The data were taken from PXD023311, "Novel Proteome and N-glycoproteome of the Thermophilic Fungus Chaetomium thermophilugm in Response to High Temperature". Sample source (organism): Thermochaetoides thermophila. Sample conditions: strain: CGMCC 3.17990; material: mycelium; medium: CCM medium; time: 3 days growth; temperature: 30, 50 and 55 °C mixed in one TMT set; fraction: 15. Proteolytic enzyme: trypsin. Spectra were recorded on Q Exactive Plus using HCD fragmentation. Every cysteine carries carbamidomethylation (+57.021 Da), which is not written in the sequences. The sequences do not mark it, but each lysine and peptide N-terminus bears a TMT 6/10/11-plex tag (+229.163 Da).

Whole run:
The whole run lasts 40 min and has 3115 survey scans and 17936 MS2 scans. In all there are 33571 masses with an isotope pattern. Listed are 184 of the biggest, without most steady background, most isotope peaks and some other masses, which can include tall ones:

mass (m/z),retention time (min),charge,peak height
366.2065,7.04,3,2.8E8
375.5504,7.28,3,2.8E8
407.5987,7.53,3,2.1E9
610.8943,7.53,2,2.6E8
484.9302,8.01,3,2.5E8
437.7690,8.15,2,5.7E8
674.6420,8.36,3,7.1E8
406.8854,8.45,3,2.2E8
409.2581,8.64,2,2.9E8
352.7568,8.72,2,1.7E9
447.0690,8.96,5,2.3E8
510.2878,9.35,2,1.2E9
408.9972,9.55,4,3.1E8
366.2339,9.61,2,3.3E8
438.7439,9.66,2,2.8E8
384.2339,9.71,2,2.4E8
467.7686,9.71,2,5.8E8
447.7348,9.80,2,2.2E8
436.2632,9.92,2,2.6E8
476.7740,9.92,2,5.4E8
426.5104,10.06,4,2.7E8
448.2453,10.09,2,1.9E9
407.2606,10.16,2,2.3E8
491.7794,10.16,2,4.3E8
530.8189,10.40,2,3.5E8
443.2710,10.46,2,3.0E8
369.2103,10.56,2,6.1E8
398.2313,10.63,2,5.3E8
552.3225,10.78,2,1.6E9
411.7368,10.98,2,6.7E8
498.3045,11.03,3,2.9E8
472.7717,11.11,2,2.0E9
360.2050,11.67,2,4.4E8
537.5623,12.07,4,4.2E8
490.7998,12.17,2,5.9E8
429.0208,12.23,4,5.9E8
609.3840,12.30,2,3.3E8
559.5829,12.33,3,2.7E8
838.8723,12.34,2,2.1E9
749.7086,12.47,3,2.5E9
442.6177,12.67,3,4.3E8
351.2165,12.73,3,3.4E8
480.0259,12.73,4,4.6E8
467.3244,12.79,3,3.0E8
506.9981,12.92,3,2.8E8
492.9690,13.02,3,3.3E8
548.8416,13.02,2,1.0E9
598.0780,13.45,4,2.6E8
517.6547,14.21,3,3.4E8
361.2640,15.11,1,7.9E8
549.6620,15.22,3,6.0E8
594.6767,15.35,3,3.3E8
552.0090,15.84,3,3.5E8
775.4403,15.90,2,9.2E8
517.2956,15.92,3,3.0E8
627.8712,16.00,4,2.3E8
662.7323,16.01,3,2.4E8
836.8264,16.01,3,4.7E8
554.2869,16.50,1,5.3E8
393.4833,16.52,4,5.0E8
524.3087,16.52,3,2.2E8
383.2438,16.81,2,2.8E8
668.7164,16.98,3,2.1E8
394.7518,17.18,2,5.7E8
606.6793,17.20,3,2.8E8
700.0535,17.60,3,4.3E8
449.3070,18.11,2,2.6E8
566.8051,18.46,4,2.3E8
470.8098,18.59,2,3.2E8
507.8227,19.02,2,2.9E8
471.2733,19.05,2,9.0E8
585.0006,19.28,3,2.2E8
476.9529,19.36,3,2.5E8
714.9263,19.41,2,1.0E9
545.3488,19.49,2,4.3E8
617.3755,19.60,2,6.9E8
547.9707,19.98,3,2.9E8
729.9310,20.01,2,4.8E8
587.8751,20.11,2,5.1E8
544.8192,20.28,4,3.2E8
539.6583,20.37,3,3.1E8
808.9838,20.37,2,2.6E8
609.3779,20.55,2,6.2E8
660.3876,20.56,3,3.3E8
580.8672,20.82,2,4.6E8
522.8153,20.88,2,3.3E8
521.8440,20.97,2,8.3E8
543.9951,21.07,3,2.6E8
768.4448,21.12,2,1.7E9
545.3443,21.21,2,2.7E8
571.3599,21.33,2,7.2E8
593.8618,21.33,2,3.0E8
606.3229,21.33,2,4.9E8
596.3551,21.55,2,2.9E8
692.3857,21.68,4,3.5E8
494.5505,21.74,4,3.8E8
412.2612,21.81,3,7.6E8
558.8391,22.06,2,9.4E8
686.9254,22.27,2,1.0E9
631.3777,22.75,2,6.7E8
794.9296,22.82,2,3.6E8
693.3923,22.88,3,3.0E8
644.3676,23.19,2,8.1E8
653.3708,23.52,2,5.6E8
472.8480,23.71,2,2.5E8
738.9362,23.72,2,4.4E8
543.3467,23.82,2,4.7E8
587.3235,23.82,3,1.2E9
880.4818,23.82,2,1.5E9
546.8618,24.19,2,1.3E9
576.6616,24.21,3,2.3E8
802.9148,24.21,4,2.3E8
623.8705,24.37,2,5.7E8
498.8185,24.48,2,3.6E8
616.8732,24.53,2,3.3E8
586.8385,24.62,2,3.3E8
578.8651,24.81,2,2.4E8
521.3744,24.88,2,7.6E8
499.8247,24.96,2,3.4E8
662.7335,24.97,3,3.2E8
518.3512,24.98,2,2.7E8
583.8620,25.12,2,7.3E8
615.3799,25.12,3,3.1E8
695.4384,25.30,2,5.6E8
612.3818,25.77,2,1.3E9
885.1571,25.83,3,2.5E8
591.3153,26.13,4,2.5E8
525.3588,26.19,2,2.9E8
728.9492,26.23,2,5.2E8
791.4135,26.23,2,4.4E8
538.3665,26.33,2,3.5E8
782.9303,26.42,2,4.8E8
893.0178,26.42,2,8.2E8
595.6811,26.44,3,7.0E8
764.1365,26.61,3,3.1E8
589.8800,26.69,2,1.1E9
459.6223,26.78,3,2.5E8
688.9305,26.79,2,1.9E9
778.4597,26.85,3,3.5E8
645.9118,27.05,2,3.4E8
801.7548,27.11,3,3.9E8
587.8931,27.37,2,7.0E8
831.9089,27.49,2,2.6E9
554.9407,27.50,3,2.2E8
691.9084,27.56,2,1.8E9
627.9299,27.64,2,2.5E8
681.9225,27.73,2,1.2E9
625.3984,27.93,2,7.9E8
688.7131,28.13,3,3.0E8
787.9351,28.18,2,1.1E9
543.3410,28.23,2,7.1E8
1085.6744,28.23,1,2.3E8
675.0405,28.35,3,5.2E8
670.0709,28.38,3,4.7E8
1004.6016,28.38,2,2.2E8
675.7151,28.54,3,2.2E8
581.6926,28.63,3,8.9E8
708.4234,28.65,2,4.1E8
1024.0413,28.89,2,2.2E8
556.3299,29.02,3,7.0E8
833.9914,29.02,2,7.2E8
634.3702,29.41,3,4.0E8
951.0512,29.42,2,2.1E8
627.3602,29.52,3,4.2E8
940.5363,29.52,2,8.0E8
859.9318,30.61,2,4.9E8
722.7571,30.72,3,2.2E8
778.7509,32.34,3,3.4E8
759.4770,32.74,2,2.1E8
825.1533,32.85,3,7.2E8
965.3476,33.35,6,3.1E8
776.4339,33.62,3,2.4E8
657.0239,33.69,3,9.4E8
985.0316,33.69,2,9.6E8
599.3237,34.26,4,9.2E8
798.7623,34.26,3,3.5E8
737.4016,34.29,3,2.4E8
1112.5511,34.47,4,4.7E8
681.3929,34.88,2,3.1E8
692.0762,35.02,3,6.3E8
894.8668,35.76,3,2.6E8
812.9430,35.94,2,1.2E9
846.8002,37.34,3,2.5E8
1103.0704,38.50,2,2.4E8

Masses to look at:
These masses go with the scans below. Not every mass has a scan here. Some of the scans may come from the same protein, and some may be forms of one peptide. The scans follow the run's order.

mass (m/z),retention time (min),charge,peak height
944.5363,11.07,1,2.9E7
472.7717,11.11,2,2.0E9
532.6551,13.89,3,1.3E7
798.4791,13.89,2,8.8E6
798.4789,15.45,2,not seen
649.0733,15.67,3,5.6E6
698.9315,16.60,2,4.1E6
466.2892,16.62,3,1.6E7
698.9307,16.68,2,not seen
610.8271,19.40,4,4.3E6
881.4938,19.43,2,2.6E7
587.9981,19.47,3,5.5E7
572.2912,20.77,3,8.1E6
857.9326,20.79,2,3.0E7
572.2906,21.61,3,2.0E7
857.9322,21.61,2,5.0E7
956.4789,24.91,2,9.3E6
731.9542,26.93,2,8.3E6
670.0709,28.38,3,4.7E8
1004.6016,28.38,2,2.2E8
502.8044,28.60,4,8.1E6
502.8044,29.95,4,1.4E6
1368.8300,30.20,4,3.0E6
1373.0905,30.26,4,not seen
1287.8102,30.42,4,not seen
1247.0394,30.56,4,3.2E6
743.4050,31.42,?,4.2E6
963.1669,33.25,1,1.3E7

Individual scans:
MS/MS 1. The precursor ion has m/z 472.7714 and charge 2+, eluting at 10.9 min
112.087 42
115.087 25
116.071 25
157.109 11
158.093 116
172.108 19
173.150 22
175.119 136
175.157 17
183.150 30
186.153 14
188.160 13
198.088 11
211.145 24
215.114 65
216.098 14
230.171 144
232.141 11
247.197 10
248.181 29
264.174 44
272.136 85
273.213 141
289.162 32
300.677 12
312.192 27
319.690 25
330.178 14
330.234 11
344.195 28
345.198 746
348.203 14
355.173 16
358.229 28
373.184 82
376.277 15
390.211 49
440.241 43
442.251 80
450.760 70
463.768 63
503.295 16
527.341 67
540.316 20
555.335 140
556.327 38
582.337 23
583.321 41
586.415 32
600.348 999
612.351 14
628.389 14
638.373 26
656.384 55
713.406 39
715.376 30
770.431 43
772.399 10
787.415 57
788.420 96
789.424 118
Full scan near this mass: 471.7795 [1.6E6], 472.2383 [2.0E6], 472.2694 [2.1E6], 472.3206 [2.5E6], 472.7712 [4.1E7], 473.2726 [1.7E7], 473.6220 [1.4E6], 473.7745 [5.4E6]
Peaks accounted for:
ion	m/z
y(1) +R	175.119
y(2) +G	232.141
y(3) +G	289.162
y(4) +T	390.211
y(5) +I	503.295
y(6) +P	600.348
y(6)^2	300.677
b(1) +D	345.198
b(2) +P	442.251
b(3) +I	555.335
b(4) +T	656.384
b(5) +G	713.406
b(6) +G	770.431
y(1)-H2O	157.109
y(1)-NH3	158.093
y(2)-NH3	215.114
y(3)-NH3	272.136
y(4)-NH3	373.184
y(6)-H2O	582.337
y(6)-NH3	583.321
b(4)-H2O	638.373
a(3)	527.341
a(4)	628.389
precursor-H2O^2	463.768
internal PI-CO	183.150
internal TGG-H2O	198.088
internal PI	211.145
internal TGG	216.098
internal PIT	312.192
Imm-R-NH3	112.087
whole tag	230.171
Interpretation: DPITGGR, probability 0.99
Source protein: Bys1 family protein (CTHT_0027570, G0S763, Chaetomium thermophilum)

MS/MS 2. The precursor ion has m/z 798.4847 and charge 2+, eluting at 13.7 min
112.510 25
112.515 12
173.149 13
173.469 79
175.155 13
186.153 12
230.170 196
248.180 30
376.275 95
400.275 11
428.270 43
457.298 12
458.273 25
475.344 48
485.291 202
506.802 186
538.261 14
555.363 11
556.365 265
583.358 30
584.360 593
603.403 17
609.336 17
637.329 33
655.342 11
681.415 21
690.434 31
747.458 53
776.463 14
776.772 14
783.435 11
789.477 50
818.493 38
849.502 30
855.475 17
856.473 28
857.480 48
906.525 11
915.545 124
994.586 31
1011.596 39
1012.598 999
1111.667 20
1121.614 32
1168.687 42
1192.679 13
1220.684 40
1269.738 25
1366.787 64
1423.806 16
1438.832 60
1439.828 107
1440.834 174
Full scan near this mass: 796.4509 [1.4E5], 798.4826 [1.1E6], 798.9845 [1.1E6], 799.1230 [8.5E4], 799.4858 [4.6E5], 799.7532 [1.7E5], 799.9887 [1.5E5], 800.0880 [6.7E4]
Peaks accounted for:
ion	m/z
y(1) +K	376.275
y(2) +V	475.344
y(3) +Q	603.403
y(4) +S	690.434
y(5) +G	747.458
y(6) +A	818.493
y(7) +P	915.545
y(7)^2	458.273
y(8) +P	1012.598
y(8)^2	506.802
y(9) +V	1111.667
y(10) +G	1168.687
y(11) +T	1269.738
b(2) +PT	428.270
b(3) +G	485.291
b(4) +V	584.360
b(5) +P	681.415
b(7) +PA	849.502
b(8) +G	906.525
b(10) +SQ	1121.614
b(11) +V	1220.684
y(8)-H2O	994.586
a(2)	400.275
a(3)	457.298
a(4)	556.365
precursor-H2O^2	789.477
internal PPAGSQ	538.261
whole tag	230.170
Interpretation: PTGVPPAGSQVK, probability 0.90
Source protein: Bys1 family protein (CTHT_0027570, G0S763, Chaetomium thermophilum)

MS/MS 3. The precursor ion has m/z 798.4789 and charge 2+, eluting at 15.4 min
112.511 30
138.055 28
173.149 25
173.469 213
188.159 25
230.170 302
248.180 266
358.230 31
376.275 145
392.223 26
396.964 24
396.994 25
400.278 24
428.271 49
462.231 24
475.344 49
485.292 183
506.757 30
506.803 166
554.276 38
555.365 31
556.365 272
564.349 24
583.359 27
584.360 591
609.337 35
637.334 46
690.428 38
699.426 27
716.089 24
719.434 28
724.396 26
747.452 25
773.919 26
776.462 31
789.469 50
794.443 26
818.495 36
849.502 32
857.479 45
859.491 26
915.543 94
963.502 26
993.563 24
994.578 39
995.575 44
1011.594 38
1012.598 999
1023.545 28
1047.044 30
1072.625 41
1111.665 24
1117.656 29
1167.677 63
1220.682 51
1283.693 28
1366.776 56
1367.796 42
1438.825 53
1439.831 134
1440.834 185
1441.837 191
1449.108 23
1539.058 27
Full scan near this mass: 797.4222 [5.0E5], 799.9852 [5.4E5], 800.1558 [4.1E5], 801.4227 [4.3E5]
The same precursor as scan 2, but 2 min later. Recurring here: scan 2's y(2), y(4), y(5), y(6), y(7), y(8), y(8)^2 and y(9).
Peaks accounted for:
ion	m/z
y(1) +K	376.275
y(2) +V	475.344
y(4) +SQ	690.428
y(5) +G	747.452
y(6) +A	818.495
y(7) +P	915.543
y(8) +P	1012.598
y(8)^2	506.803
y(9) +V	1111.665
b(2) +PT	428.271
b(3) +G	485.292
b(4) +V	584.360
b(7) +PPA	849.502
b(9) +GS	993.563
b(11) +QV	1220.682
y(8)-NH3	995.575
a(2)	400.278
a(4)	556.365
precursor-H2O^2	789.469
whole tag	230.170
Interpretation: PTGVPPAGSQVK, probability 0.99
Source protein: Bys1 family protein (CTHT_0027570, G0S763, Chaetomium thermophilum)

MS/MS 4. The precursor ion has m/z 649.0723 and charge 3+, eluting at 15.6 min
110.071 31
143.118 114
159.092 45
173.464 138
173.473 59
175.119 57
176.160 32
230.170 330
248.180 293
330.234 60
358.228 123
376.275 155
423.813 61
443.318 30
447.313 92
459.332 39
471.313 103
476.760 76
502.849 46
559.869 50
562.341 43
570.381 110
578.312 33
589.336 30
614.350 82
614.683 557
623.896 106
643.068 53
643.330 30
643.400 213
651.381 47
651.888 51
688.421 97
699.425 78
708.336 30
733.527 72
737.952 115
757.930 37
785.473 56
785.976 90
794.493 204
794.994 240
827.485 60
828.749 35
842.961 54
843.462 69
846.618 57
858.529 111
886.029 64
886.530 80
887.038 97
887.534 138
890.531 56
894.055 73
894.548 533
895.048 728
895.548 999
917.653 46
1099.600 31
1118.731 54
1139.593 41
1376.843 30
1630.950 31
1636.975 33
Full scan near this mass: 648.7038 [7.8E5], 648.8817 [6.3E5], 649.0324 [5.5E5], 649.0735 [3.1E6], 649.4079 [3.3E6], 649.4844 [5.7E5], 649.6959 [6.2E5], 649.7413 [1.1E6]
Peaks accounted for:
ion	m/z
y(1) +K	376.275
y(2) +K	733.527
y(3) +L	846.618
y(3)^2	423.813
y(4) +A	917.653
y(4)^2	459.332
y(5)^2 +S	502.849
y(6) +N	1118.731
y(6)^2	559.869
y(7)^2 +Q	623.896
y(8)^2 +E	688.421
y(9)^2 +V	737.952
y(10)^2 +L	794.493
b(1) +Q	358.228
b(2) +L	471.313
b(3) +V	570.381
b(4) +E	699.425
b(5) +Q	827.485
b(8) +NSA	1099.600
b(10)^2 +LK	785.473
y(10)-NH3^2	785.976
a(1)	330.234
a(2)	443.318
precursor-H2O^3	643.068
precursor-NH3^3	643.400
whole tag	230.170
y(10)^2 iso1	794.994
Interpretation: QLVEQNSALKK, probability 0.99
Source protein: Kinesin-like protein (CTHT_0034320, G0S663, Chaetomium thermophilum)

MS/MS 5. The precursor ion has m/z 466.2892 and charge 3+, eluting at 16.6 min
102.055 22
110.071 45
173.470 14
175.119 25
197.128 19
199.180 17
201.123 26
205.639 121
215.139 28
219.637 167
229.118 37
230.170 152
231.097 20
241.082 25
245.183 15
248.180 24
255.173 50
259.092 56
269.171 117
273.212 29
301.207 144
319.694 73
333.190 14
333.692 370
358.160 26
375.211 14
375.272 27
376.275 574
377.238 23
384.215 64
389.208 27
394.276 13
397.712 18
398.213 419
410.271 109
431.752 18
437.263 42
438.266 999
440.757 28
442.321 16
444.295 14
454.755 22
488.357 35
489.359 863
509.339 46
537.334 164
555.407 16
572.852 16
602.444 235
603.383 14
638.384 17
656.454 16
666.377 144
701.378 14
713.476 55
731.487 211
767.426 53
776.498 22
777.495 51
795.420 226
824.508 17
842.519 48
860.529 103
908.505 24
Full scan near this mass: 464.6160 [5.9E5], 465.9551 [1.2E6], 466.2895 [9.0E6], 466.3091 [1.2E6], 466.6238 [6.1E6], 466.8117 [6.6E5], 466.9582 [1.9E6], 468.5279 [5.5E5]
Peaks accounted for:
ion	m/z
y(1) +K	376.275
y(2) +L	489.359
y(2)^2	245.183
y(3) +I	602.444
y(4) +E	731.487
y(5) +E	860.529
b(1) +A	301.207
b(2) +H	438.266
b(2)^2	219.637
b(3) +V	537.334
b(3)^2	269.171
b(4) +E	666.377
b(4)^2	333.692
b(5) +E	795.420
b(5)^2	398.213
b(6) +I	908.505
b(6)^2	454.755
y(4)-H2O	713.476
y(5)-H2O	842.519
b(5)-H2O^2	389.208
a(1)	273.212
a(2)	410.271
a(3)	509.339
a(4)	638.384
a(5)	767.426
internal VE-CO	201.123
internal VE	229.118
internal EE-CO	231.097
internal EE-H2O	241.082
internal EE	259.092
internal VEE	358.160
Imm-E	102.055
Imm-H	110.071
whole tag	230.170
Interpretation: AHVEEILK, probability 0.99
Source protein: RmlD-like substrate binding domain-containing protein (CTHT_0047820, G0SAU5, Chaetomium thermophilum)

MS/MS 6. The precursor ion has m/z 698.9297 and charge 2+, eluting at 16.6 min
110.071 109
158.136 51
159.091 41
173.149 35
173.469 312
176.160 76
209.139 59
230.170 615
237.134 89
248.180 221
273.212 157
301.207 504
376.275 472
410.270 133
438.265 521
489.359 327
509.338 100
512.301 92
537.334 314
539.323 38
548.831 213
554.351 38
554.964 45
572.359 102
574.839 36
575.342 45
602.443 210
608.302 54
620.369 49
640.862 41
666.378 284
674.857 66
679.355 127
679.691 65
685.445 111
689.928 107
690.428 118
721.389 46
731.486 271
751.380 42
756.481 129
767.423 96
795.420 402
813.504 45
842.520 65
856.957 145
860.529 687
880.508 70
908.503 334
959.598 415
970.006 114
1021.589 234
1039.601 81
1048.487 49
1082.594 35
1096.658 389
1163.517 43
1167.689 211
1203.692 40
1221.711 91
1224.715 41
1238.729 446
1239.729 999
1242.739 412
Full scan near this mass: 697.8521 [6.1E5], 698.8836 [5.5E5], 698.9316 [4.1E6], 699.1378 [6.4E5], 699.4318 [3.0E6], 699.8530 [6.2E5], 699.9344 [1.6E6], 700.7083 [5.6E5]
Same neutral mass as scan 5, in a different charge state and at about the same time. The peaks in common include scan 5's b(4), b(5), b(6), y(1), y(2), y(3), y(4) and y(5).
Peaks accounted for:
ion	m/z
y(1) +K	376.275
y(2) +L	489.359
y(3) +I	602.443
y(4) +E	731.486
y(5) +E	860.529
y(6) +V	959.598
y(7) +H	1096.658
y(7)^2	548.831
b(1) +A	301.207
b(2) +H	438.265
b(3) +V	537.334
b(4) +E	666.378
b(5) +E	795.420
b(6) +I	908.503
b(7) +L	1021.589
y(5)-H2O	842.520
a(1)	273.212
a(2)	410.270
a(3)	509.338
a(5)	767.423
a(6)	880.508
precursor-H2O^2	689.928
internal HV-CO	209.139
internal HV	237.134
Imm-H	110.071
whole tag	230.170
precursor-H2O^2 iso1	690.428
Interpretation: AHVEEILK, probability 0.99
Source protein: RmlD-like substrate binding domain-containing protein (CTHT_0047820, G0SAU5, Chaetomium thermophilum)

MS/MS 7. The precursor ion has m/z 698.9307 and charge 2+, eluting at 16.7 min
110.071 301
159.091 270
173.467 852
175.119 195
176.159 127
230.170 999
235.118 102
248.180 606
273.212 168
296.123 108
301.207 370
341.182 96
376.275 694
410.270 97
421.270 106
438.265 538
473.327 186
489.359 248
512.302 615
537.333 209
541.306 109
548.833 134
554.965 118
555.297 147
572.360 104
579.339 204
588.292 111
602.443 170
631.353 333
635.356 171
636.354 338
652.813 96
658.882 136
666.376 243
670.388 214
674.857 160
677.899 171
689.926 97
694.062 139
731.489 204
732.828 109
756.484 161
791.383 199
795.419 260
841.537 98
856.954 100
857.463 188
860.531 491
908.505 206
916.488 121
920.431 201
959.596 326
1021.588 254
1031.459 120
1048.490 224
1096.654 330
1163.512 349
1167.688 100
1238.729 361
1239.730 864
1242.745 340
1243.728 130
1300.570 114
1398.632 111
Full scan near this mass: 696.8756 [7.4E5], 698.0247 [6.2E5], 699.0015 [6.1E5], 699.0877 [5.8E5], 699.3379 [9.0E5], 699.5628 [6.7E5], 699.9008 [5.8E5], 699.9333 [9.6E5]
The same neutral mass as scan 5, in a different charge state and at about the same time. Recurring here: scan 5's b(4), b(5), b(6), y(1), y(2), y(3), y(4) and y(5).
Peaks accounted for:
ion	m/z
y(1) +K	376.275
y(2) +L	489.359
y(3) +I	602.443
y(4) +E	731.489
y(5) +E	860.531
y(6) +V	959.596
y(7) +H	1096.654
y(7)^2	548.833
b(1) +A	301.207
b(2) +H	438.265
b(3) +V	537.333
b(4) +E	666.376
b(5) +E	795.419
b(6) +I	908.505
b(7) +L	1021.588
a(1)	273.212
a(2)	410.270
precursor-H2O^2	689.926
Imm-H	110.071
whole tag	230.170
Interpretation: AHVEEILK, probability 0.99
Source protein: RmlD-like substrate binding domain-containing protein (CTHT_0047820, G0SAU5, Chaetomium thermophilum)

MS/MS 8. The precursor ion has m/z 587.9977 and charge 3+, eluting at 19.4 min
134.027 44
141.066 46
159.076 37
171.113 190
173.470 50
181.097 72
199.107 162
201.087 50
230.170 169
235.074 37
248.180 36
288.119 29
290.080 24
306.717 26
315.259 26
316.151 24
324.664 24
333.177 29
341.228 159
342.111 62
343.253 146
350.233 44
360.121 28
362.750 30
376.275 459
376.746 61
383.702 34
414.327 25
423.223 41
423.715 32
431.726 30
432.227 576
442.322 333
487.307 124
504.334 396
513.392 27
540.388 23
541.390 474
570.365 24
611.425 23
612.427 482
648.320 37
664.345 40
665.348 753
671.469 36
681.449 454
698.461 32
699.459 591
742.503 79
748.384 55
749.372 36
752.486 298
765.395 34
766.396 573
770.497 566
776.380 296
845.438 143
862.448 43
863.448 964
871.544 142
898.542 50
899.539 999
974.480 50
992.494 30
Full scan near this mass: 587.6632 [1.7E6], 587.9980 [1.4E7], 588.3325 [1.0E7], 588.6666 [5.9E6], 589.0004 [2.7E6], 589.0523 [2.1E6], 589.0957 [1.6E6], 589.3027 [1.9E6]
Peaks accounted for:
ion	m/z
y(1) +K	376.275
y(3) +CQ[+0.9840]	665.348
y(3)^2	333.177
y(4) +T	766.396
y(4)^2	383.702
y(5) +P	863.448
y(5)^2	432.227
y(6) +E	992.494
b(1) +L	343.253
b(2) +V	442.322
b(3) +V	541.390
b(4) +A	612.427
b(5) +S	699.459
b(6) +A	770.497
b(7) +E	899.539
y(2)-H2O	487.307
y(3)-NH3	648.320
y(3)-NH3^2	324.664
y(4)-H2O	748.384
y(4)-NH3	749.372
y(5)-H2O	845.438
y(5)-H2O^2	423.223
y(5)-NH3^2	423.715
y(6)-H2O	974.480
b(5)-H2O	681.449
b(6)-H2O	752.486
a(1)	315.259
a(2)	414.327
a(3)	513.392
a(5)	671.469
a(6)	742.503
a(7)	871.544
internal AS-H2O	141.066
internal AS	159.076
internal VA	171.113
internal PT-H2O	181.097
internal PT	199.107
internal AE	201.087
internal SAE	288.119
internal CQ[+0.9840]	290.080
whole tag	230.170
Interpretation: LVVASAEPTCQ[+0.9840]K, probability 0.99
Source protein: Bys1 family protein (CTHT_0027570, G0S763, Chaetomium thermophilum)

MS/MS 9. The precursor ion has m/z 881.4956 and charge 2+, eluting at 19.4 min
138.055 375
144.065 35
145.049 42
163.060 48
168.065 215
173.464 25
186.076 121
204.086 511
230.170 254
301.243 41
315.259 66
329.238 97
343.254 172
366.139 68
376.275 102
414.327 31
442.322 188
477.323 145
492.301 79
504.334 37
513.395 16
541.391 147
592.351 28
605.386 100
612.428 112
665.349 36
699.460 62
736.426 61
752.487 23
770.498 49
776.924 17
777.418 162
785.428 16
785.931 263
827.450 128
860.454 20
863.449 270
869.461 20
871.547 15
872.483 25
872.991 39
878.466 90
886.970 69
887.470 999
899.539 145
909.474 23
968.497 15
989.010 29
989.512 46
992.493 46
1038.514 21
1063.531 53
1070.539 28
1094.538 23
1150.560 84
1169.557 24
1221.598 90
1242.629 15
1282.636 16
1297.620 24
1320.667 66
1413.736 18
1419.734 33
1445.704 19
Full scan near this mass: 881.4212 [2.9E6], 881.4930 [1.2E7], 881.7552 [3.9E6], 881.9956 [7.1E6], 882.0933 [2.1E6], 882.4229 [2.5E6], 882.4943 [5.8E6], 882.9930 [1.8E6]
Same neutral mass as scan 8, at another charge and at about the same time. Shared peaks include scan 8's b(4), b(5), b(6), b(7), y(1), y(3), y(5) and y(6).
Peaks accounted for:
ion	m/z
y(1) +K	376.275
y(3) +CQ[+0.9840]	665.349
y(5) +PT	863.449
y(6) +E	992.493
y(7) +A	1063.531
y(8) +S	1150.560
y(9) +A	1221.598
y(10) +V	1320.667
y(11) +V	1419.734
b(1) +L	343.254
b(2) +V	442.322
b(3) +V	541.391
b(4) +A	612.428
b(5) +S	699.460
b(6) +A	770.498
b(7) +E	899.539
b(6)-H2O	752.487
a(1)	315.259
a(2)	414.327
a(3)	513.395
a(7)	871.547
precursor-H2O^2	872.483
whole tag	230.170
precursor-H2O^2 iso1	872.991
Interpretation: LVVASAEPTCQ[+0.9840]K, probability 0.95
Source protein: Bys1 family protein (CTHT_0027570, G0S763, Chaetomium thermophilum)

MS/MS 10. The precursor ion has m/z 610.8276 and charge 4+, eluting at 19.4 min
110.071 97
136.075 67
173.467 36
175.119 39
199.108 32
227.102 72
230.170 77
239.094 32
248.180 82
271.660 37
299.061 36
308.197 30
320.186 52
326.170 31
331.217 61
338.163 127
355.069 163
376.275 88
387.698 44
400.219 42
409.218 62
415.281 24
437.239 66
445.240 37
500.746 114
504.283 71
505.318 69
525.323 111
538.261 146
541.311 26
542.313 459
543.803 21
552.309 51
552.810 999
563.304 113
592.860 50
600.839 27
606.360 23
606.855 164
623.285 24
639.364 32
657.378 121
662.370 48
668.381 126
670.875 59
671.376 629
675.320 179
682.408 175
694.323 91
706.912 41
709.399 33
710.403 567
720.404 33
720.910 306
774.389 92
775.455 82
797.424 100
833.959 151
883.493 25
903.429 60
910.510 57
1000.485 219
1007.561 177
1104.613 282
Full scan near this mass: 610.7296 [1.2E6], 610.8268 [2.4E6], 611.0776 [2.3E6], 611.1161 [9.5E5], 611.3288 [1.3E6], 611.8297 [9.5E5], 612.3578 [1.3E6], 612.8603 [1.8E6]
Peaks accounted for:
ion	m/z
y(1) +R	175.119
y(3) +AY	409.218
y(4) +E	538.261
y(5) +H	675.320
y(5)^2	338.163
y(6) +V	774.389
y(6)^2	387.698
y(7) +E	903.429
y(8) +P	1000.485
y(8)^2	500.746
b(3)^2 +LKE	415.281
b(5)^2 +YG	525.323
b(6)^2 +Y	606.855
b(7)^2 +E	671.376
b(8)^2 +V	720.910
b(10)^2 +PE	833.959
b(11)^2 +V	883.493
b(7)-H2O^2	662.370
internal EVP	326.170
Imm-H	110.071
Imm-Y	136.075
whole tag	230.170
Interpretation: LKEYGYEVPEVHEAYR, probability 0.99
Source protein: RmlD-like substrate binding domain-containing protein (CTHT_0047820, G0SAU5, Chaetomium thermophilum)

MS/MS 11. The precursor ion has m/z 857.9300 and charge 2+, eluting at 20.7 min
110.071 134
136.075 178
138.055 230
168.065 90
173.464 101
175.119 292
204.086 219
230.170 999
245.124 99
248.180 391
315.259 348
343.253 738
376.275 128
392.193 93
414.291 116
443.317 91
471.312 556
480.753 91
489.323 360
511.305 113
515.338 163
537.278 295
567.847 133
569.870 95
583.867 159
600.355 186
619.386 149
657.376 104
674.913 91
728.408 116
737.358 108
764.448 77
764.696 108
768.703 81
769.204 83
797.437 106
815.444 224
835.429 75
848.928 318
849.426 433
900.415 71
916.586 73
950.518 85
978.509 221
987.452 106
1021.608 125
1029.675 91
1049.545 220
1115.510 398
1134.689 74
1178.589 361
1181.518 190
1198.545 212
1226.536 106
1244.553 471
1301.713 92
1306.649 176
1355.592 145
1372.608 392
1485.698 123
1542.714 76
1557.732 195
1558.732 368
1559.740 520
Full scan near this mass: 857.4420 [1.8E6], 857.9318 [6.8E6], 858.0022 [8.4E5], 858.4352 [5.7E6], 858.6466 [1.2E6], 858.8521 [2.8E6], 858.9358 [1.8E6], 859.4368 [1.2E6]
Peaks accounted for:
ion	m/z
y(1) +R	175.119
y(4) +QFS	537.278
y(6) +AE	737.358
y(7) +Y	900.415
y(8) +S	987.452
y(10) +GA	1115.510
y(11) +Q[+0.9840]	1244.553
y(12) +Q	1372.608
b(1) +L	343.253
b(2) +Q	471.312
b(3) +Q[+0.9840]	600.355
b(4) +G	657.376
b(5) +A	728.408
b(6) +S	815.444
b(7) +Y	978.509
b(8) +A	1049.545
b(9) +E	1178.589
b(10) +Q	1306.649
y(2)-NH3	245.124
y(3)-NH3	392.193
y(11)-H2O	1226.536
y(12)-NH3	1355.592
b(6)-H2O	797.437
a(1)	315.259
a(2)	443.317
a(7)	950.518
precursor-H2O^2	848.928
precursor-NH3^2	849.426
Imm-Y	136.075
whole tag	230.170
Interpretation: LQQ[+0.9840]GASYAEQFSR, probability 0.99
Source protein: Bys1 family protein (CTHT_0027570, G0S763, Chaetomium thermophilum)

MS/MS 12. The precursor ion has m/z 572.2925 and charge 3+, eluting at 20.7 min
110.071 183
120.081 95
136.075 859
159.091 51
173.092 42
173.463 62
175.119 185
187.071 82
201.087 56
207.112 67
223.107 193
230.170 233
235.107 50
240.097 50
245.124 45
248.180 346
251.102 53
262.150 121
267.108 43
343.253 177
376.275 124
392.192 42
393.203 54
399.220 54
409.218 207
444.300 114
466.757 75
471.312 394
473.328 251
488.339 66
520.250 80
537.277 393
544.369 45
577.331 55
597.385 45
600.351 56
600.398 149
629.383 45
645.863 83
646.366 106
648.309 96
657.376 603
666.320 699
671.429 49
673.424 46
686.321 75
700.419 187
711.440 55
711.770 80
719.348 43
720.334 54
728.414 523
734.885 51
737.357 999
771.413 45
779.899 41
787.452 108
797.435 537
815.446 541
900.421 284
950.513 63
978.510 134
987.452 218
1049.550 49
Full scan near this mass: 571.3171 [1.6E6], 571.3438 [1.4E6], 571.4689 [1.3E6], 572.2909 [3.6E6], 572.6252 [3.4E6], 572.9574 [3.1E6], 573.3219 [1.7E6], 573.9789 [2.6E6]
Same neutral mass as scan 11, in a different charge state and at about the same time. Shared peaks include scan 11's b(6), b(7), b(8), y(1), y(4), y(6), y(7) and y(8).
Peaks accounted for:
ion	m/z
y(1) +R	175.119
y(2) +S	262.150
y(3) +F	409.218
y(4) +Q	537.277
y(5) +E	666.320
y(6) +A	737.357
y(7) +Y	900.421
y(8) +S	987.452
b(1) +L	343.253
b(2) +Q	471.312
b(3) +Q[+0.9840]	600.351
b(4) +G	657.376
b(5) +A	728.414
b(6) +S	815.446
b(7) +Y	978.510
b(8) +A	1049.550
y(2)-NH3	245.124
y(3)-NH3	392.192
y(4)-NH3	520.250
y(5)-H2O	648.309
y(6)-H2O	719.348
y(6)-NH3	720.334
b(6)-H2O	797.435
a(4)	629.383
a(5)	700.419
a(6)	787.452
a(7)	950.513
internal AE-CO	173.092
internal Q[+0.9840]G	187.071
internal AE	201.087
internal YA-CO	207.112
internal SY-CO	223.107
internal YA	235.107
internal SY	251.102
Imm-F	120.081
Imm-Y	136.075
whole tag	230.170
Interpretation: LQQ[+0.9840]GASYAEQFSR, probability 0.98
Source protein: Bys1 family protein (CTHT_0027570, G0S763, Chaetomium thermophilum)

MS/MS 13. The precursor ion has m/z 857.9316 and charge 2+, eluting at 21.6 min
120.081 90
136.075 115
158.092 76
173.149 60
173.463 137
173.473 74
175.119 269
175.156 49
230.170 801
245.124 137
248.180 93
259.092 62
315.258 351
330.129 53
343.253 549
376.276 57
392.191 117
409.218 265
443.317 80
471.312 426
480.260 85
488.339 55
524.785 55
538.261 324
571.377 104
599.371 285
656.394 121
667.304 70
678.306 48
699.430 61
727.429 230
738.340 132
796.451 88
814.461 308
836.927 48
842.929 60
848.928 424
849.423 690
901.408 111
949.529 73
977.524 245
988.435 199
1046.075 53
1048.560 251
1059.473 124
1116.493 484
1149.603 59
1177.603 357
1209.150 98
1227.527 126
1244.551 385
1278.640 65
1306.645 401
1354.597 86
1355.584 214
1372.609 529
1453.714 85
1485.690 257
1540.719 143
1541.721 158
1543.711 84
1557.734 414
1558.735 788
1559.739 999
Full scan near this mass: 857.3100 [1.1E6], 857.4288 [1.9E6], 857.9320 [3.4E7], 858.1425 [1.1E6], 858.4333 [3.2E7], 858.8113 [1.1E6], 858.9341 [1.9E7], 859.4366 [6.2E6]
Same precursor as scan 11. A modification may sit on another residue here, which would move the fragments between the two sites. The peaks in common include scan 11's b(1), b(2), b(10), y(1), y(11) and y(12).
Peaks accounted for:
ion	m/z
y(1) +R	175.119
y(3) +FS	409.218
y(4) +Q[+0.9840]	538.261
y(5) +E	667.304
y(6) +A	738.340
y(7) +Y	901.408
y(8) +S	988.435
y(9) +A	1059.473
y(10) +G	1116.493
y(11) +Q	1244.551
y(12) +Q	1372.609
b(1) +L	343.253
b(2) +Q	471.312
b(3) +Q	599.371
b(4) +G	656.394
b(5) +A	727.429
b(6) +S	814.461
b(7) +Y	977.524
b(8) +A	1048.560
b(9) +E	1177.603
b(10) +Q[+0.9840]	1306.645
b(11) +F	1453.714
y(1)-NH3	158.092
y(2)-NH3	245.124
y(3)-NH3	392.191
y(11)-NH3	1227.527
y(12)-H2O	1354.597
y(12)-NH3	1355.584
b(6)-H2O	796.451
a(1)	315.258
a(2)	443.317
a(3)	571.377
a(5)	699.430
a(7)	949.529
a(9)	1149.603
precursor-H2O^2	848.928
precursor-NH3^2	849.423
internal EQ[+0.9840]	259.092
internal AEQ[+0.9840]	330.129
Imm-F	120.081
Imm-Y	136.075
whole tag	230.170
Interpretation: LQQGASYAEQ[+0.9840]FSR, probability 0.99
Source protein: Bys1 family protein (CTHT_0027570, G0S763, Chaetomium thermophilum)

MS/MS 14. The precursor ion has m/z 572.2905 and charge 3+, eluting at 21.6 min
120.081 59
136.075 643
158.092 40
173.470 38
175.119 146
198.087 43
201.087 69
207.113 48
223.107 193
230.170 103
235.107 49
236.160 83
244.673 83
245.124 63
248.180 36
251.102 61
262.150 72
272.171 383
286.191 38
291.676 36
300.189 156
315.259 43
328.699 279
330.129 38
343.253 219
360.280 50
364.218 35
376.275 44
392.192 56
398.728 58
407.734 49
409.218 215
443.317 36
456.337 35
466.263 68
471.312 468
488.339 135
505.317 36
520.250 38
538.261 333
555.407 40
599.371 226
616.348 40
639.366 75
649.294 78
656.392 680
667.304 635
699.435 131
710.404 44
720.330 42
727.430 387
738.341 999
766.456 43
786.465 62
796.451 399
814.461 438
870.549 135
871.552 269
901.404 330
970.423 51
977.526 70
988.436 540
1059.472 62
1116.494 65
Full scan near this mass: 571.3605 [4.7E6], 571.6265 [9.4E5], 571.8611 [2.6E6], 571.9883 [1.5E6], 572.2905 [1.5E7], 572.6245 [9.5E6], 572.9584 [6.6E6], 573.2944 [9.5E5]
The same neutral mass as scan 13, at another charge and at about the same time. The peaks in common include that scan's y(3), y(4), y(5), y(6), y(7), y(8), y(9) and y(10).
Peaks accounted for:
ion	m/z
y(1) +R	175.119
y(2) +S	262.150
y(3) +F	409.218
y(4) +Q[+0.9840]	538.261
y(5) +E	667.304
y(6) +A	738.341
y(7) +Y	901.404
y(8) +S	988.436
y(9) +A	1059.472
y(10) +G	1116.494
b(1) +L	343.253
b(2) +Q	471.312
b(3) +Q	599.371
b(4) +G	656.392
b(5) +A	727.430
b(6) +S	814.461
b(7) +Y	977.526
y(1)-NH3	158.092
y(2)-NH3	245.124
y(3)-NH3	392.192
y(4)-H2O	520.250
y(5)-H2O	649.294
y(6)-H2O	720.330
y(8)-H2O	970.423
b(4)-NH3	639.366
b(5)-NH3	710.404
b(6)-H2O	796.451
a(1)	315.259
a(2)	443.317
a(5)	699.435
a(6)	786.465
internal AE	201.087
internal YA-CO	207.113
internal SY-CO	223.107
internal YA	235.107
internal SY	251.102
internal AEQ[+0.9840]	330.129
Imm-F	120.081
Imm-Y	136.075
whole tag	230.170
Interpretation: LQQGASYAEQ[+0.9840]FSR, probability 0.99
Source protein: Bys1 family protein (CTHT_0027570, G0S763, Chaetomium thermophilum)

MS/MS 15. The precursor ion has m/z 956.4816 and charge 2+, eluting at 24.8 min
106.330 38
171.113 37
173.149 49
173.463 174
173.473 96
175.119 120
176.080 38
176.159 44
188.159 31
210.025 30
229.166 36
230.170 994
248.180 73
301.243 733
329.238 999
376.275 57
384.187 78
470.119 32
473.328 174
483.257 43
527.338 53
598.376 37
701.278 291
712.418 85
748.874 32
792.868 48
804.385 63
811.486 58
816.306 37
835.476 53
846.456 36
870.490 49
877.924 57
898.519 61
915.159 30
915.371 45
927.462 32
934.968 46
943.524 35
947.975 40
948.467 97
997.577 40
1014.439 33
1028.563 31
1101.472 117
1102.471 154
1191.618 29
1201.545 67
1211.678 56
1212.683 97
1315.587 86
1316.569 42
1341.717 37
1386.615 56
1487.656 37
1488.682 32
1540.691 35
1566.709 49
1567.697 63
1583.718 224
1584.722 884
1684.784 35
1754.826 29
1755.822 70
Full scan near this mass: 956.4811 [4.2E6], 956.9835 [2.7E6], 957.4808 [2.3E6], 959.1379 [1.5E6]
Peaks accounted for: none
Interpretation: unknown

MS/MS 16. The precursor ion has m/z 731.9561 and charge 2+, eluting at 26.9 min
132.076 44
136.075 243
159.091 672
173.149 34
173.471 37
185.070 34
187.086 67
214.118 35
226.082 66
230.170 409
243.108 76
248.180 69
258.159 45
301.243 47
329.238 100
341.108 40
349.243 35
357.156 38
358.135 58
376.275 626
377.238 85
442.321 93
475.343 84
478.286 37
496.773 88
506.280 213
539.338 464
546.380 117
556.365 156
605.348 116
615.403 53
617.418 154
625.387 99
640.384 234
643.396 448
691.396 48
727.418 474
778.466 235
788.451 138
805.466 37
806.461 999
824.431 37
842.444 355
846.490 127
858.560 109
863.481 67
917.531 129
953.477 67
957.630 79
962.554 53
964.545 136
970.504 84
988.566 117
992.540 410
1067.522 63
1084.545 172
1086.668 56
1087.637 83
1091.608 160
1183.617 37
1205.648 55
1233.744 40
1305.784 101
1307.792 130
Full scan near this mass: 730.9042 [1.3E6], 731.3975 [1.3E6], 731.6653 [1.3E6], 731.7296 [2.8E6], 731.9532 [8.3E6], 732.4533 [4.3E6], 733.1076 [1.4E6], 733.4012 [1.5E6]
Peaks accounted for:
ion	m/z
y(1) +K	376.275
y(2) +V	475.343
y(3) +A	546.380
y(4) +A	617.418
y(6) +QL	858.560
y(7) +V	957.630
y(8) +E	1086.668
b(1) +F	377.238
b(2) +E	506.280
b(3) +V	605.348
b(5) +QL	846.490
b(6) +A	917.531
b(7) +A	988.566
b(8) +V	1087.637
a(1)	349.243
a(2)	478.286
whole tag	230.170
Interpretation: FEVQLAAVK, probability 0.99
Source protein: Kinesin-like protein (CTHT_0034320, G0S663, Chaetomium thermophilum)

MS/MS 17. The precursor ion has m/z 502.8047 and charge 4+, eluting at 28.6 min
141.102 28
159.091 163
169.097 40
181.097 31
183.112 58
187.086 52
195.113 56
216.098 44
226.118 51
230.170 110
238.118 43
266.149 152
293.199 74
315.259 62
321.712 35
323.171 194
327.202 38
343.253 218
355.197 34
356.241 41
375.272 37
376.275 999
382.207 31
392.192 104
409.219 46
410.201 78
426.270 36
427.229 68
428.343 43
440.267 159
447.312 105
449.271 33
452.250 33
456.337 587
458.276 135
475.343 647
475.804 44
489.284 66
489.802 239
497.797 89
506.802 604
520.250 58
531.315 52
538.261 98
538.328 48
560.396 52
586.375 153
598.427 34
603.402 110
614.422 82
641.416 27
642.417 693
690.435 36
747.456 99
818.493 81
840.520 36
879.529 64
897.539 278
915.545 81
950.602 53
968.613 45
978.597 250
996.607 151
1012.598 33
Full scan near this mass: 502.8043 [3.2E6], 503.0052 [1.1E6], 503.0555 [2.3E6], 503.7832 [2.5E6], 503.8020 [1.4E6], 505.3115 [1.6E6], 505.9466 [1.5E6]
Compared with scan 2, this peptide measures about 412.23 Da heavier. The peaks in common include scan 2's y(3), y(4), y(5), y(6), y(7), y(7)^2, y(8) and y(8)^2. Moved by the same mass: scan 2's b(2) to 840.520 (b(5) here), b(3) to 897.539 (b(6) here), b(4) to 996.607 (b(7) here).
Peaks accounted for:
ion	m/z
y(1) +K	376.275
y(2) +V	475.343
y(3) +Q	603.402
y(4) +S	690.435
y(5) +G	747.456
y(6) +A	818.493
y(7) +P	915.545
y(7)^2	458.276
y(8) +P	1012.598
y(8)^2	506.802
b(1) +I	343.253
b(2) +I	456.337
b(3) +W	642.417
b(5) +PT	840.520
b(6) +G	897.539
b(7) +V	996.607
y(3)-NH3	586.375
y(7)-H2O^2	449.271
y(8)-H2O^2	497.797
b(6)-H2O	879.529
b(7)-H2O	978.597
a(1)	315.259
a(2)	428.343
a(3)	614.422
a(7)	968.613
internal PA-CO	141.102
internal PA	169.097
internal PP	195.113
internal SQ	216.098
internal PAG	226.118
internal PPA	266.149
internal PPAG	323.171
internal PTGV	355.197
internal PPAGS	410.201
internal PTGVP	452.250
internal PPAGSQ	538.261
Imm-W	159.091
whole tag	230.170
Interpretation: IIWPTGVPPAGSQVK, probability 0.99
Source protein: Bys1 family protein (CTHT_0027570, G0S763, Chaetomium thermophilum)

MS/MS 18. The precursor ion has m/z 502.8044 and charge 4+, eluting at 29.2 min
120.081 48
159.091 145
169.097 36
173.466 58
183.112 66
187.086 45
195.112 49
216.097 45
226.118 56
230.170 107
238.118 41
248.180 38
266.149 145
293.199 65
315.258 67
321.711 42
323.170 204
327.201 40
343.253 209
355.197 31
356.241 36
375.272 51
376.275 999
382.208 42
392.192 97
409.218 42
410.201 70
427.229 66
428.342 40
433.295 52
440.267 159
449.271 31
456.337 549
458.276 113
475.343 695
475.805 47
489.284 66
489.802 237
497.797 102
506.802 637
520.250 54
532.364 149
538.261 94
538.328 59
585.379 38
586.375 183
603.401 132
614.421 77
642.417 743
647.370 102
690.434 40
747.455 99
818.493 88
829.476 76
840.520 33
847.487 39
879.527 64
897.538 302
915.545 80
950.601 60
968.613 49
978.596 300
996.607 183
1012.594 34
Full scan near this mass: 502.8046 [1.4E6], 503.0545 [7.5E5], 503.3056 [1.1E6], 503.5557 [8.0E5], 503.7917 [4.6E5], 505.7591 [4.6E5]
The same precursor as scan 17. Shared peaks include scan 17's y(3), y(4), y(5), y(6), y(7), y(7)^2, y(8) and y(8)^2.
Peaks accounted for:
ion	m/z
y(1) +K	376.275
y(2) +V	475.343
y(3) +Q	603.401
y(4) +S	690.434
y(5) +G	747.455
y(6) +A	818.493
y(7) +P	915.545
y(7)^2	458.276
y(8) +P	1012.594
y(8)^2	506.802
b(1) +I	343.253
b(2) +I	456.337
b(3) +W	642.417
b(5) +PT	840.520
b(6) +G	897.538
b(7) +V	996.607
y(3)-NH3	586.375
y(7)-H2O^2	449.271
y(8)-H2O^2	497.797
b(6)-H2O	879.527
b(7)-H2O	978.596
a(1)	315.258
a(2)	428.342
a(3)	614.421
a(7)	968.613
internal PA	169.097
internal PP	195.112
internal SQ	216.097
internal PAG	226.118
internal PPA	266.149
internal PPAG	323.170
internal PTGV	355.197
internal PPAGS	410.201
internal PPAGSQ	538.261
Imm-W	159.091
whole tag	230.170
Interpretation: IIWPTGVPPAGSQVK, probability 0.99
Source protein: Bys1 family protein (CTHT_0027570, G0S763, Chaetomium thermophilum)

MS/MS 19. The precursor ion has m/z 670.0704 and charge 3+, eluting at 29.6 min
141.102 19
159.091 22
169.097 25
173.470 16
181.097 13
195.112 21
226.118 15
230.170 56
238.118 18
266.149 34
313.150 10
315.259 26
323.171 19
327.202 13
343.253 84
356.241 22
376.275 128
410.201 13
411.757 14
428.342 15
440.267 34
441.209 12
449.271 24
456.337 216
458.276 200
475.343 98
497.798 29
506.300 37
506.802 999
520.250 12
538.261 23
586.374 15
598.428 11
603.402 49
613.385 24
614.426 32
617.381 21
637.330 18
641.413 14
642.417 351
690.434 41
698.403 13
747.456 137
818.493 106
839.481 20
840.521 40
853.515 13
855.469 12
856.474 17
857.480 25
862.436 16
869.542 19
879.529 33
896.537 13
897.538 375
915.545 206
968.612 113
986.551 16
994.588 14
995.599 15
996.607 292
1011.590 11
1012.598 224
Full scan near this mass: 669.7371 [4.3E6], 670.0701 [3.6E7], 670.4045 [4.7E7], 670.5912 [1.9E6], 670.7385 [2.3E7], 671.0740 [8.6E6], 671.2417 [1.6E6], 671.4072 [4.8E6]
The same neutral mass as scan 17, at another charge. Shared peaks include that scan's y(3), y(4), y(5), y(6), y(7), y(7)^2, y(8) and y(8)^2.
Peaks accounted for:
ion	m/z
y(1) +K	376.275
y(2) +V	475.343
y(3) +Q	603.402
y(4) +S	690.434
y(5) +G	747.456
y(6) +A	818.493
y(7) +P	915.545
y(7)^2	458.276
y(8) +P	1012.598
y(8)^2	506.802
b(1) +I	343.253
b(2) +I	456.337
b(3) +W	642.417
b(5) +PT	840.521
b(6) +G	897.538
b(7) +V	996.607
y(3)-NH3	586.374
y(7)-H2O^2	449.271
y(8)-H2O	994.588
y(8)-H2O^2	497.798
b(6)-H2O	879.529
a(1)	315.259
a(2)	428.342
a(3)	614.426
a(6)	869.542
a(7)	968.612
internal PA-CO	141.102
internal PA	169.097
internal PP	195.112
internal PAG	226.118
internal PPA	266.149
internal PAGS	313.150
internal PPAG	323.171
internal PPAGS	410.201
internal PAGSQ	441.209
internal PPAGSQ	538.261
Imm-W	159.091
whole tag	230.170
y(8)-H2O iso1	995.599
Interpretation: IIWPTGVPPAGSQVK, probability 0.99
Source protein: Bys1 family protein (CTHT_0027570, G0S763, Chaetomium thermophilum)

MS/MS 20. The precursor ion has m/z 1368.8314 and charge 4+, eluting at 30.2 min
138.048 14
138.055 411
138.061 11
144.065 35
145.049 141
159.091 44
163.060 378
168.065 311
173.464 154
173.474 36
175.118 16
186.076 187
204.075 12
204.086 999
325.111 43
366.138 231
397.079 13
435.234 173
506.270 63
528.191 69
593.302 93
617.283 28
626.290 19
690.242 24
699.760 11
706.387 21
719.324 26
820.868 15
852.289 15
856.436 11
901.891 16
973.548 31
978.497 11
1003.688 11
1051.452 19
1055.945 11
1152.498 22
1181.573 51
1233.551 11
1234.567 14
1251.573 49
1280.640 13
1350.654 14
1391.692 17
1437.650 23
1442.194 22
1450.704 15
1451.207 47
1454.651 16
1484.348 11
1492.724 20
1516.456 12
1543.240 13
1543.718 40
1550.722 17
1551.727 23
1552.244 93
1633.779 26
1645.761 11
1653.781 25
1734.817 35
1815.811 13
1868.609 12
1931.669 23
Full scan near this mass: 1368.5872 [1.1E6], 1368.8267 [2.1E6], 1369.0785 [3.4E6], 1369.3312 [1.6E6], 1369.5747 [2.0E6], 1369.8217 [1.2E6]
Peaks accounted for:
ion	m/z
y(1) +R	175.118
y(3) +PY	435.234
y(4) +A	506.270
y(5) +S	593.302
y(6) +I	706.387
y(9) +GTN	978.497
b(8)	1234.567
HexNAc fragment	138.055
HexNAc fragment	144.065
HexNAc-2H2O	168.065
HexNAc-H2O	186.076
HexNAc	204.086
HexHexNAc	366.138
Hex2HexNAc	528.191
Y1^2	1450.704
Y2^2	1552.244
Imm-W	159.091
Y1^2 iso1	1451.207
Interpretation: NNCTETVWLWSVGTNISAPYR plus an N-glycan near 2774 Da; its composition is open, taking the precursor as the M+1 isotope peak, probability 0.90
Source protein: Bys1 family protein (CTHT_0027570, G0S763, Chaetomium thermophilum)

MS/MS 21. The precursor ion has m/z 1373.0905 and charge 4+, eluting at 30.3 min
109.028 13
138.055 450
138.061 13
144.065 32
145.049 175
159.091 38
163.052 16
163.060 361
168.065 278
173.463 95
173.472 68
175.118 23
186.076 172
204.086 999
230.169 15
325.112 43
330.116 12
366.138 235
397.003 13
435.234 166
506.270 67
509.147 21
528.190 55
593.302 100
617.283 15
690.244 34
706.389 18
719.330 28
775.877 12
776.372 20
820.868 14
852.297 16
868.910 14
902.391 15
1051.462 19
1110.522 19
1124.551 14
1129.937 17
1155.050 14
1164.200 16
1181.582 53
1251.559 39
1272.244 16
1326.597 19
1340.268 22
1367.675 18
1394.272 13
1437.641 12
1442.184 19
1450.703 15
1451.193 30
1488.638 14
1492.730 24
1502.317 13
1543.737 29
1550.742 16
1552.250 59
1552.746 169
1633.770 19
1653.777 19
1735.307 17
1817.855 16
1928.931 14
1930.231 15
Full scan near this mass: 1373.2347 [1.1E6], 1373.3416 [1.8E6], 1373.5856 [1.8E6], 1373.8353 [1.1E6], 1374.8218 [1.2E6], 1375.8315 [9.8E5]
Peaks accounted for:
ion	m/z
y(1) +R	175.118
y(3) +PY	435.234
y(4) +A	506.270
y(5) +S	593.302
y(6) +I	706.389
b(4)	719.330
HexNAc fragment	138.055
HexNAc fragment	144.065
HexNAc-2H2O	168.065
HexNAc-H2O	186.076
HexNAc	204.086
HexHexNAc	366.138
Hex2HexNAc	528.190
Y1^2	1450.703
Y2^2	1552.250
Imm-W	159.091
whole tag	230.169
Y1^2 iso1	1451.193
Y2^2 iso1	1552.746
Interpretation: NNCTETVWLWSVGTNISAPYR, glycosylated (about 2791 Da of glycan, composition uncertain), taking the precursor as the M+1 isotope peak, probability 0.90
Source protein: Bys1 family protein (CTHT_0027570, G0S763, Chaetomium thermophilum)

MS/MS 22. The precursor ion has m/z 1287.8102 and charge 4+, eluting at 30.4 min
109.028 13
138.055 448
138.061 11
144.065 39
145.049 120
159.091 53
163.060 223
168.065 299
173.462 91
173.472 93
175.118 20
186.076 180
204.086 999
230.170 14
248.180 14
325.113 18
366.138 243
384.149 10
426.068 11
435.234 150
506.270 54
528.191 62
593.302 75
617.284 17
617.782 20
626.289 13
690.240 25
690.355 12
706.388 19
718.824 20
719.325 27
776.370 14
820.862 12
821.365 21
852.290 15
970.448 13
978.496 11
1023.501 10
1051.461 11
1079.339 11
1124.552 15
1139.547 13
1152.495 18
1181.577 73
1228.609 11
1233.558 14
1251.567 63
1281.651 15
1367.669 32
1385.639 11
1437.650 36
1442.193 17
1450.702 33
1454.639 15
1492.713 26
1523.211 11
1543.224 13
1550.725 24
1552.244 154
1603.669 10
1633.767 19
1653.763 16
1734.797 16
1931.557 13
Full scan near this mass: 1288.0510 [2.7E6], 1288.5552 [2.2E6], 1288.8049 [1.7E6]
Peaks accounted for:
ion	m/z
y(1) +R	175.118
y(3) +PY	435.234
y(4) +A	506.270
y(5) +S	593.302
y(6) +I	706.388
y(9) +GTN	978.496
b(4)	719.325
HexNAc fragment	138.055
HexNAc fragment	144.065
HexNAc-2H2O	168.065
HexNAc-H2O	186.076
HexNAc	204.086
HexHexNAc	366.138
Hex2HexNAc	528.191
Y1^2	1450.702
Y2^2	1552.244
Imm-W	159.091
whole tag	230.170
Interpretation: NNCTETVWLWSVGTNISAPYR plus an N-glycan near 2450 Da; its composition is open, taking the precursor as the M+1 isotope peak, probability 0.90
Source protein: Bys1 family protein (CTHT_0027570, G0S763, Chaetomium thermophilum)

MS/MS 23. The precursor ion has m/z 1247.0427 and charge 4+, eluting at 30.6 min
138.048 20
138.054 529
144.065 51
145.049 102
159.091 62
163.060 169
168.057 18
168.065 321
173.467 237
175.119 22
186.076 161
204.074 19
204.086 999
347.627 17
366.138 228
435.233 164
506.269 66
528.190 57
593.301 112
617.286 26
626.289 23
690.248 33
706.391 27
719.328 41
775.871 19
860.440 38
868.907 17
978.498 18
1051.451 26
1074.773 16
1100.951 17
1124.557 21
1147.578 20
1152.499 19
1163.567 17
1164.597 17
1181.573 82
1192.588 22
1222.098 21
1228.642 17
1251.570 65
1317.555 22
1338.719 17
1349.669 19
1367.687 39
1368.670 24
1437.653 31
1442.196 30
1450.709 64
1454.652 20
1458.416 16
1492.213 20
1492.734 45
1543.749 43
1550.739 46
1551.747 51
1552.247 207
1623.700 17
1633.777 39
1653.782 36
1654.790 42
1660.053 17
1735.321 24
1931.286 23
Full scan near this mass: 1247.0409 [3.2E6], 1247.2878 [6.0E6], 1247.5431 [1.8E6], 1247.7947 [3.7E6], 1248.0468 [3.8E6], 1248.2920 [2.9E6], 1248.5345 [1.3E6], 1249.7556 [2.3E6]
Peaks accounted for:
ion	m/z
y(1) +R	175.119
y(3) +PY	435.233
y(4) +A	506.269
y(5) +S	593.301
y(6) +I	706.391
y(9) +GTN	978.498
y(11) +SV	1164.597
b(4)	719.328
y(11)-NH3	1147.578
HexNAc fragment	138.054
HexNAc fragment	144.065
HexNAc-2H2O	168.065
HexNAc-H2O	186.076
HexNAc	204.086
HexHexNAc	366.138
Hex2HexNAc	528.190
Y1^2	1450.709
Y2^2	1552.247
Imm-W	159.091
Interpretation: NNCTETVWLWSVGTNISAPYR with an N-glycan of about 2288 Da, composition not settled, probability 0.90
Source protein: Bys1 family protein (CTHT_0027570, G0S763, Chaetomium thermophilum)

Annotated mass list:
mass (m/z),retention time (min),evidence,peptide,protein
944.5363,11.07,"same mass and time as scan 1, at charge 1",DPITGGR,Bys1 family protein (G0S763)
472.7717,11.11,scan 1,DPITGGR,Bys1 family protein (G0S763)
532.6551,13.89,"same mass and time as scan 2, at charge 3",PTGVPPAGSQVK,Bys1 family protein (G0S763)
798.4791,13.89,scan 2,PTGVPPAGSQVK,Bys1 family protein (G0S763)
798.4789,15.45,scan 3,PTGVPPAGSQVK,Bys1 family protein (G0S763)
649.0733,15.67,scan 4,QLVEQNSALKK,Kinesin-like protein (G0S663)
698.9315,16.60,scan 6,AHVEEILK,RmlD-like substrate binding domain-containing protein (G0SAU5)
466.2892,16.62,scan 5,AHVEEILK,RmlD-like substrate binding domain-containing protein (G0SAU5)
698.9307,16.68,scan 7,AHVEEILK,RmlD-like substrate binding domain-containing protein (G0SAU5)
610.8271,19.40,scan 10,LKEYGYEVPEVHEAYR,RmlD-like substrate binding domain-containing protein (G0SAU5)
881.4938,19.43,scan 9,LVVASAEPTCQ[+0.9840]K,Bys1 family protein (G0S763)
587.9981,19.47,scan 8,LVVASAEPTCQ[+0.9840]K,Bys1 family protein (G0S763)
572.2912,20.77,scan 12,LQQ[+0.9840]GASYAEQFSR,Bys1 family protein (G0S763)
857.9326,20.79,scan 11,LQQ[+0.9840]GASYAEQFSR,Bys1 family protein (G0S763)
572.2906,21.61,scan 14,LQQGASYAEQ[+0.9840]FSR,Bys1 family protein (G0S763)
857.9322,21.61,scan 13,LQQGASYAEQ[+0.9840]FSR,Bys1 family protein (G0S763)
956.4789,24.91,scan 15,no label,-
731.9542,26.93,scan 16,FEVQLAAVK,Kinesin-like protein (G0S663)
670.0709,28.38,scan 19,IIWPTGVPPAGSQVK,Bys1 family protein (G0S763)
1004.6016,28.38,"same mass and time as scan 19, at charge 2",IIWPTGVPPAGSQVK,Bys1 family protein (G0S763)
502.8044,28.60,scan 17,IIWPTGVPPAGSQVK,Bys1 family protein (G0S763)
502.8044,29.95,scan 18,IIWPTGVPPAGSQVK,Bys1 family protein (G0S763)
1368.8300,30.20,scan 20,"NNCTETVWLWSVGTNISAPYR plus an N-glycan near 2774 Da; its composition is open, taking the precursor as the M+1 isotope peak",Bys1 family protein (G0S763)
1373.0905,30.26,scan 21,"NNCTETVWLWSVGTNISAPYR, glycosylated (about 2791 Da of glycan, composition uncertain), taking the precursor as the M+1 isotope peak",Bys1 family protein (G0S763)
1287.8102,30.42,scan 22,"NNCTETVWLWSVGTNISAPYR plus an N-glycan near 2450 Da; its composition is open, taking the precursor as the M+1 isotope peak",Bys1 family protein (G0S763)
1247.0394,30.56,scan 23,NNCTETVWLWSVGTNISAPYR carrying about 2288 Da of N-glycan of unsettled composition,Bys1 family protein (G0S763)
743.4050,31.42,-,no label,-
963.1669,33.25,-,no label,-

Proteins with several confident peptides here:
- Scans 1, 2, 3, 8, 9, 11, 12, 13, 14, 17, 18, 19, 20, 21, 22 and 23: 6 peptides of Bys1 family protein (CTHT_0027570, G0S763, Chaetomium thermophilum). These scans cover residues 27-67 and 114-140 of its 155 residues.
- Scans 4 and 16: 2 peptides of Kinesin-like protein (CTHT_0034320, G0S663, Chaetomium thermophilum). These scans cover residues 806-816 and 853-861 of its 939 residues.
- Scans 5, 6, 7 and 10: 2 peptides of RmlD-like substrate binding domain-containing protein (CTHT_0047820, G0SAU5, Chaetomium thermophilum). These scans cover residues 146-153 and 272-287 of its 299 residues.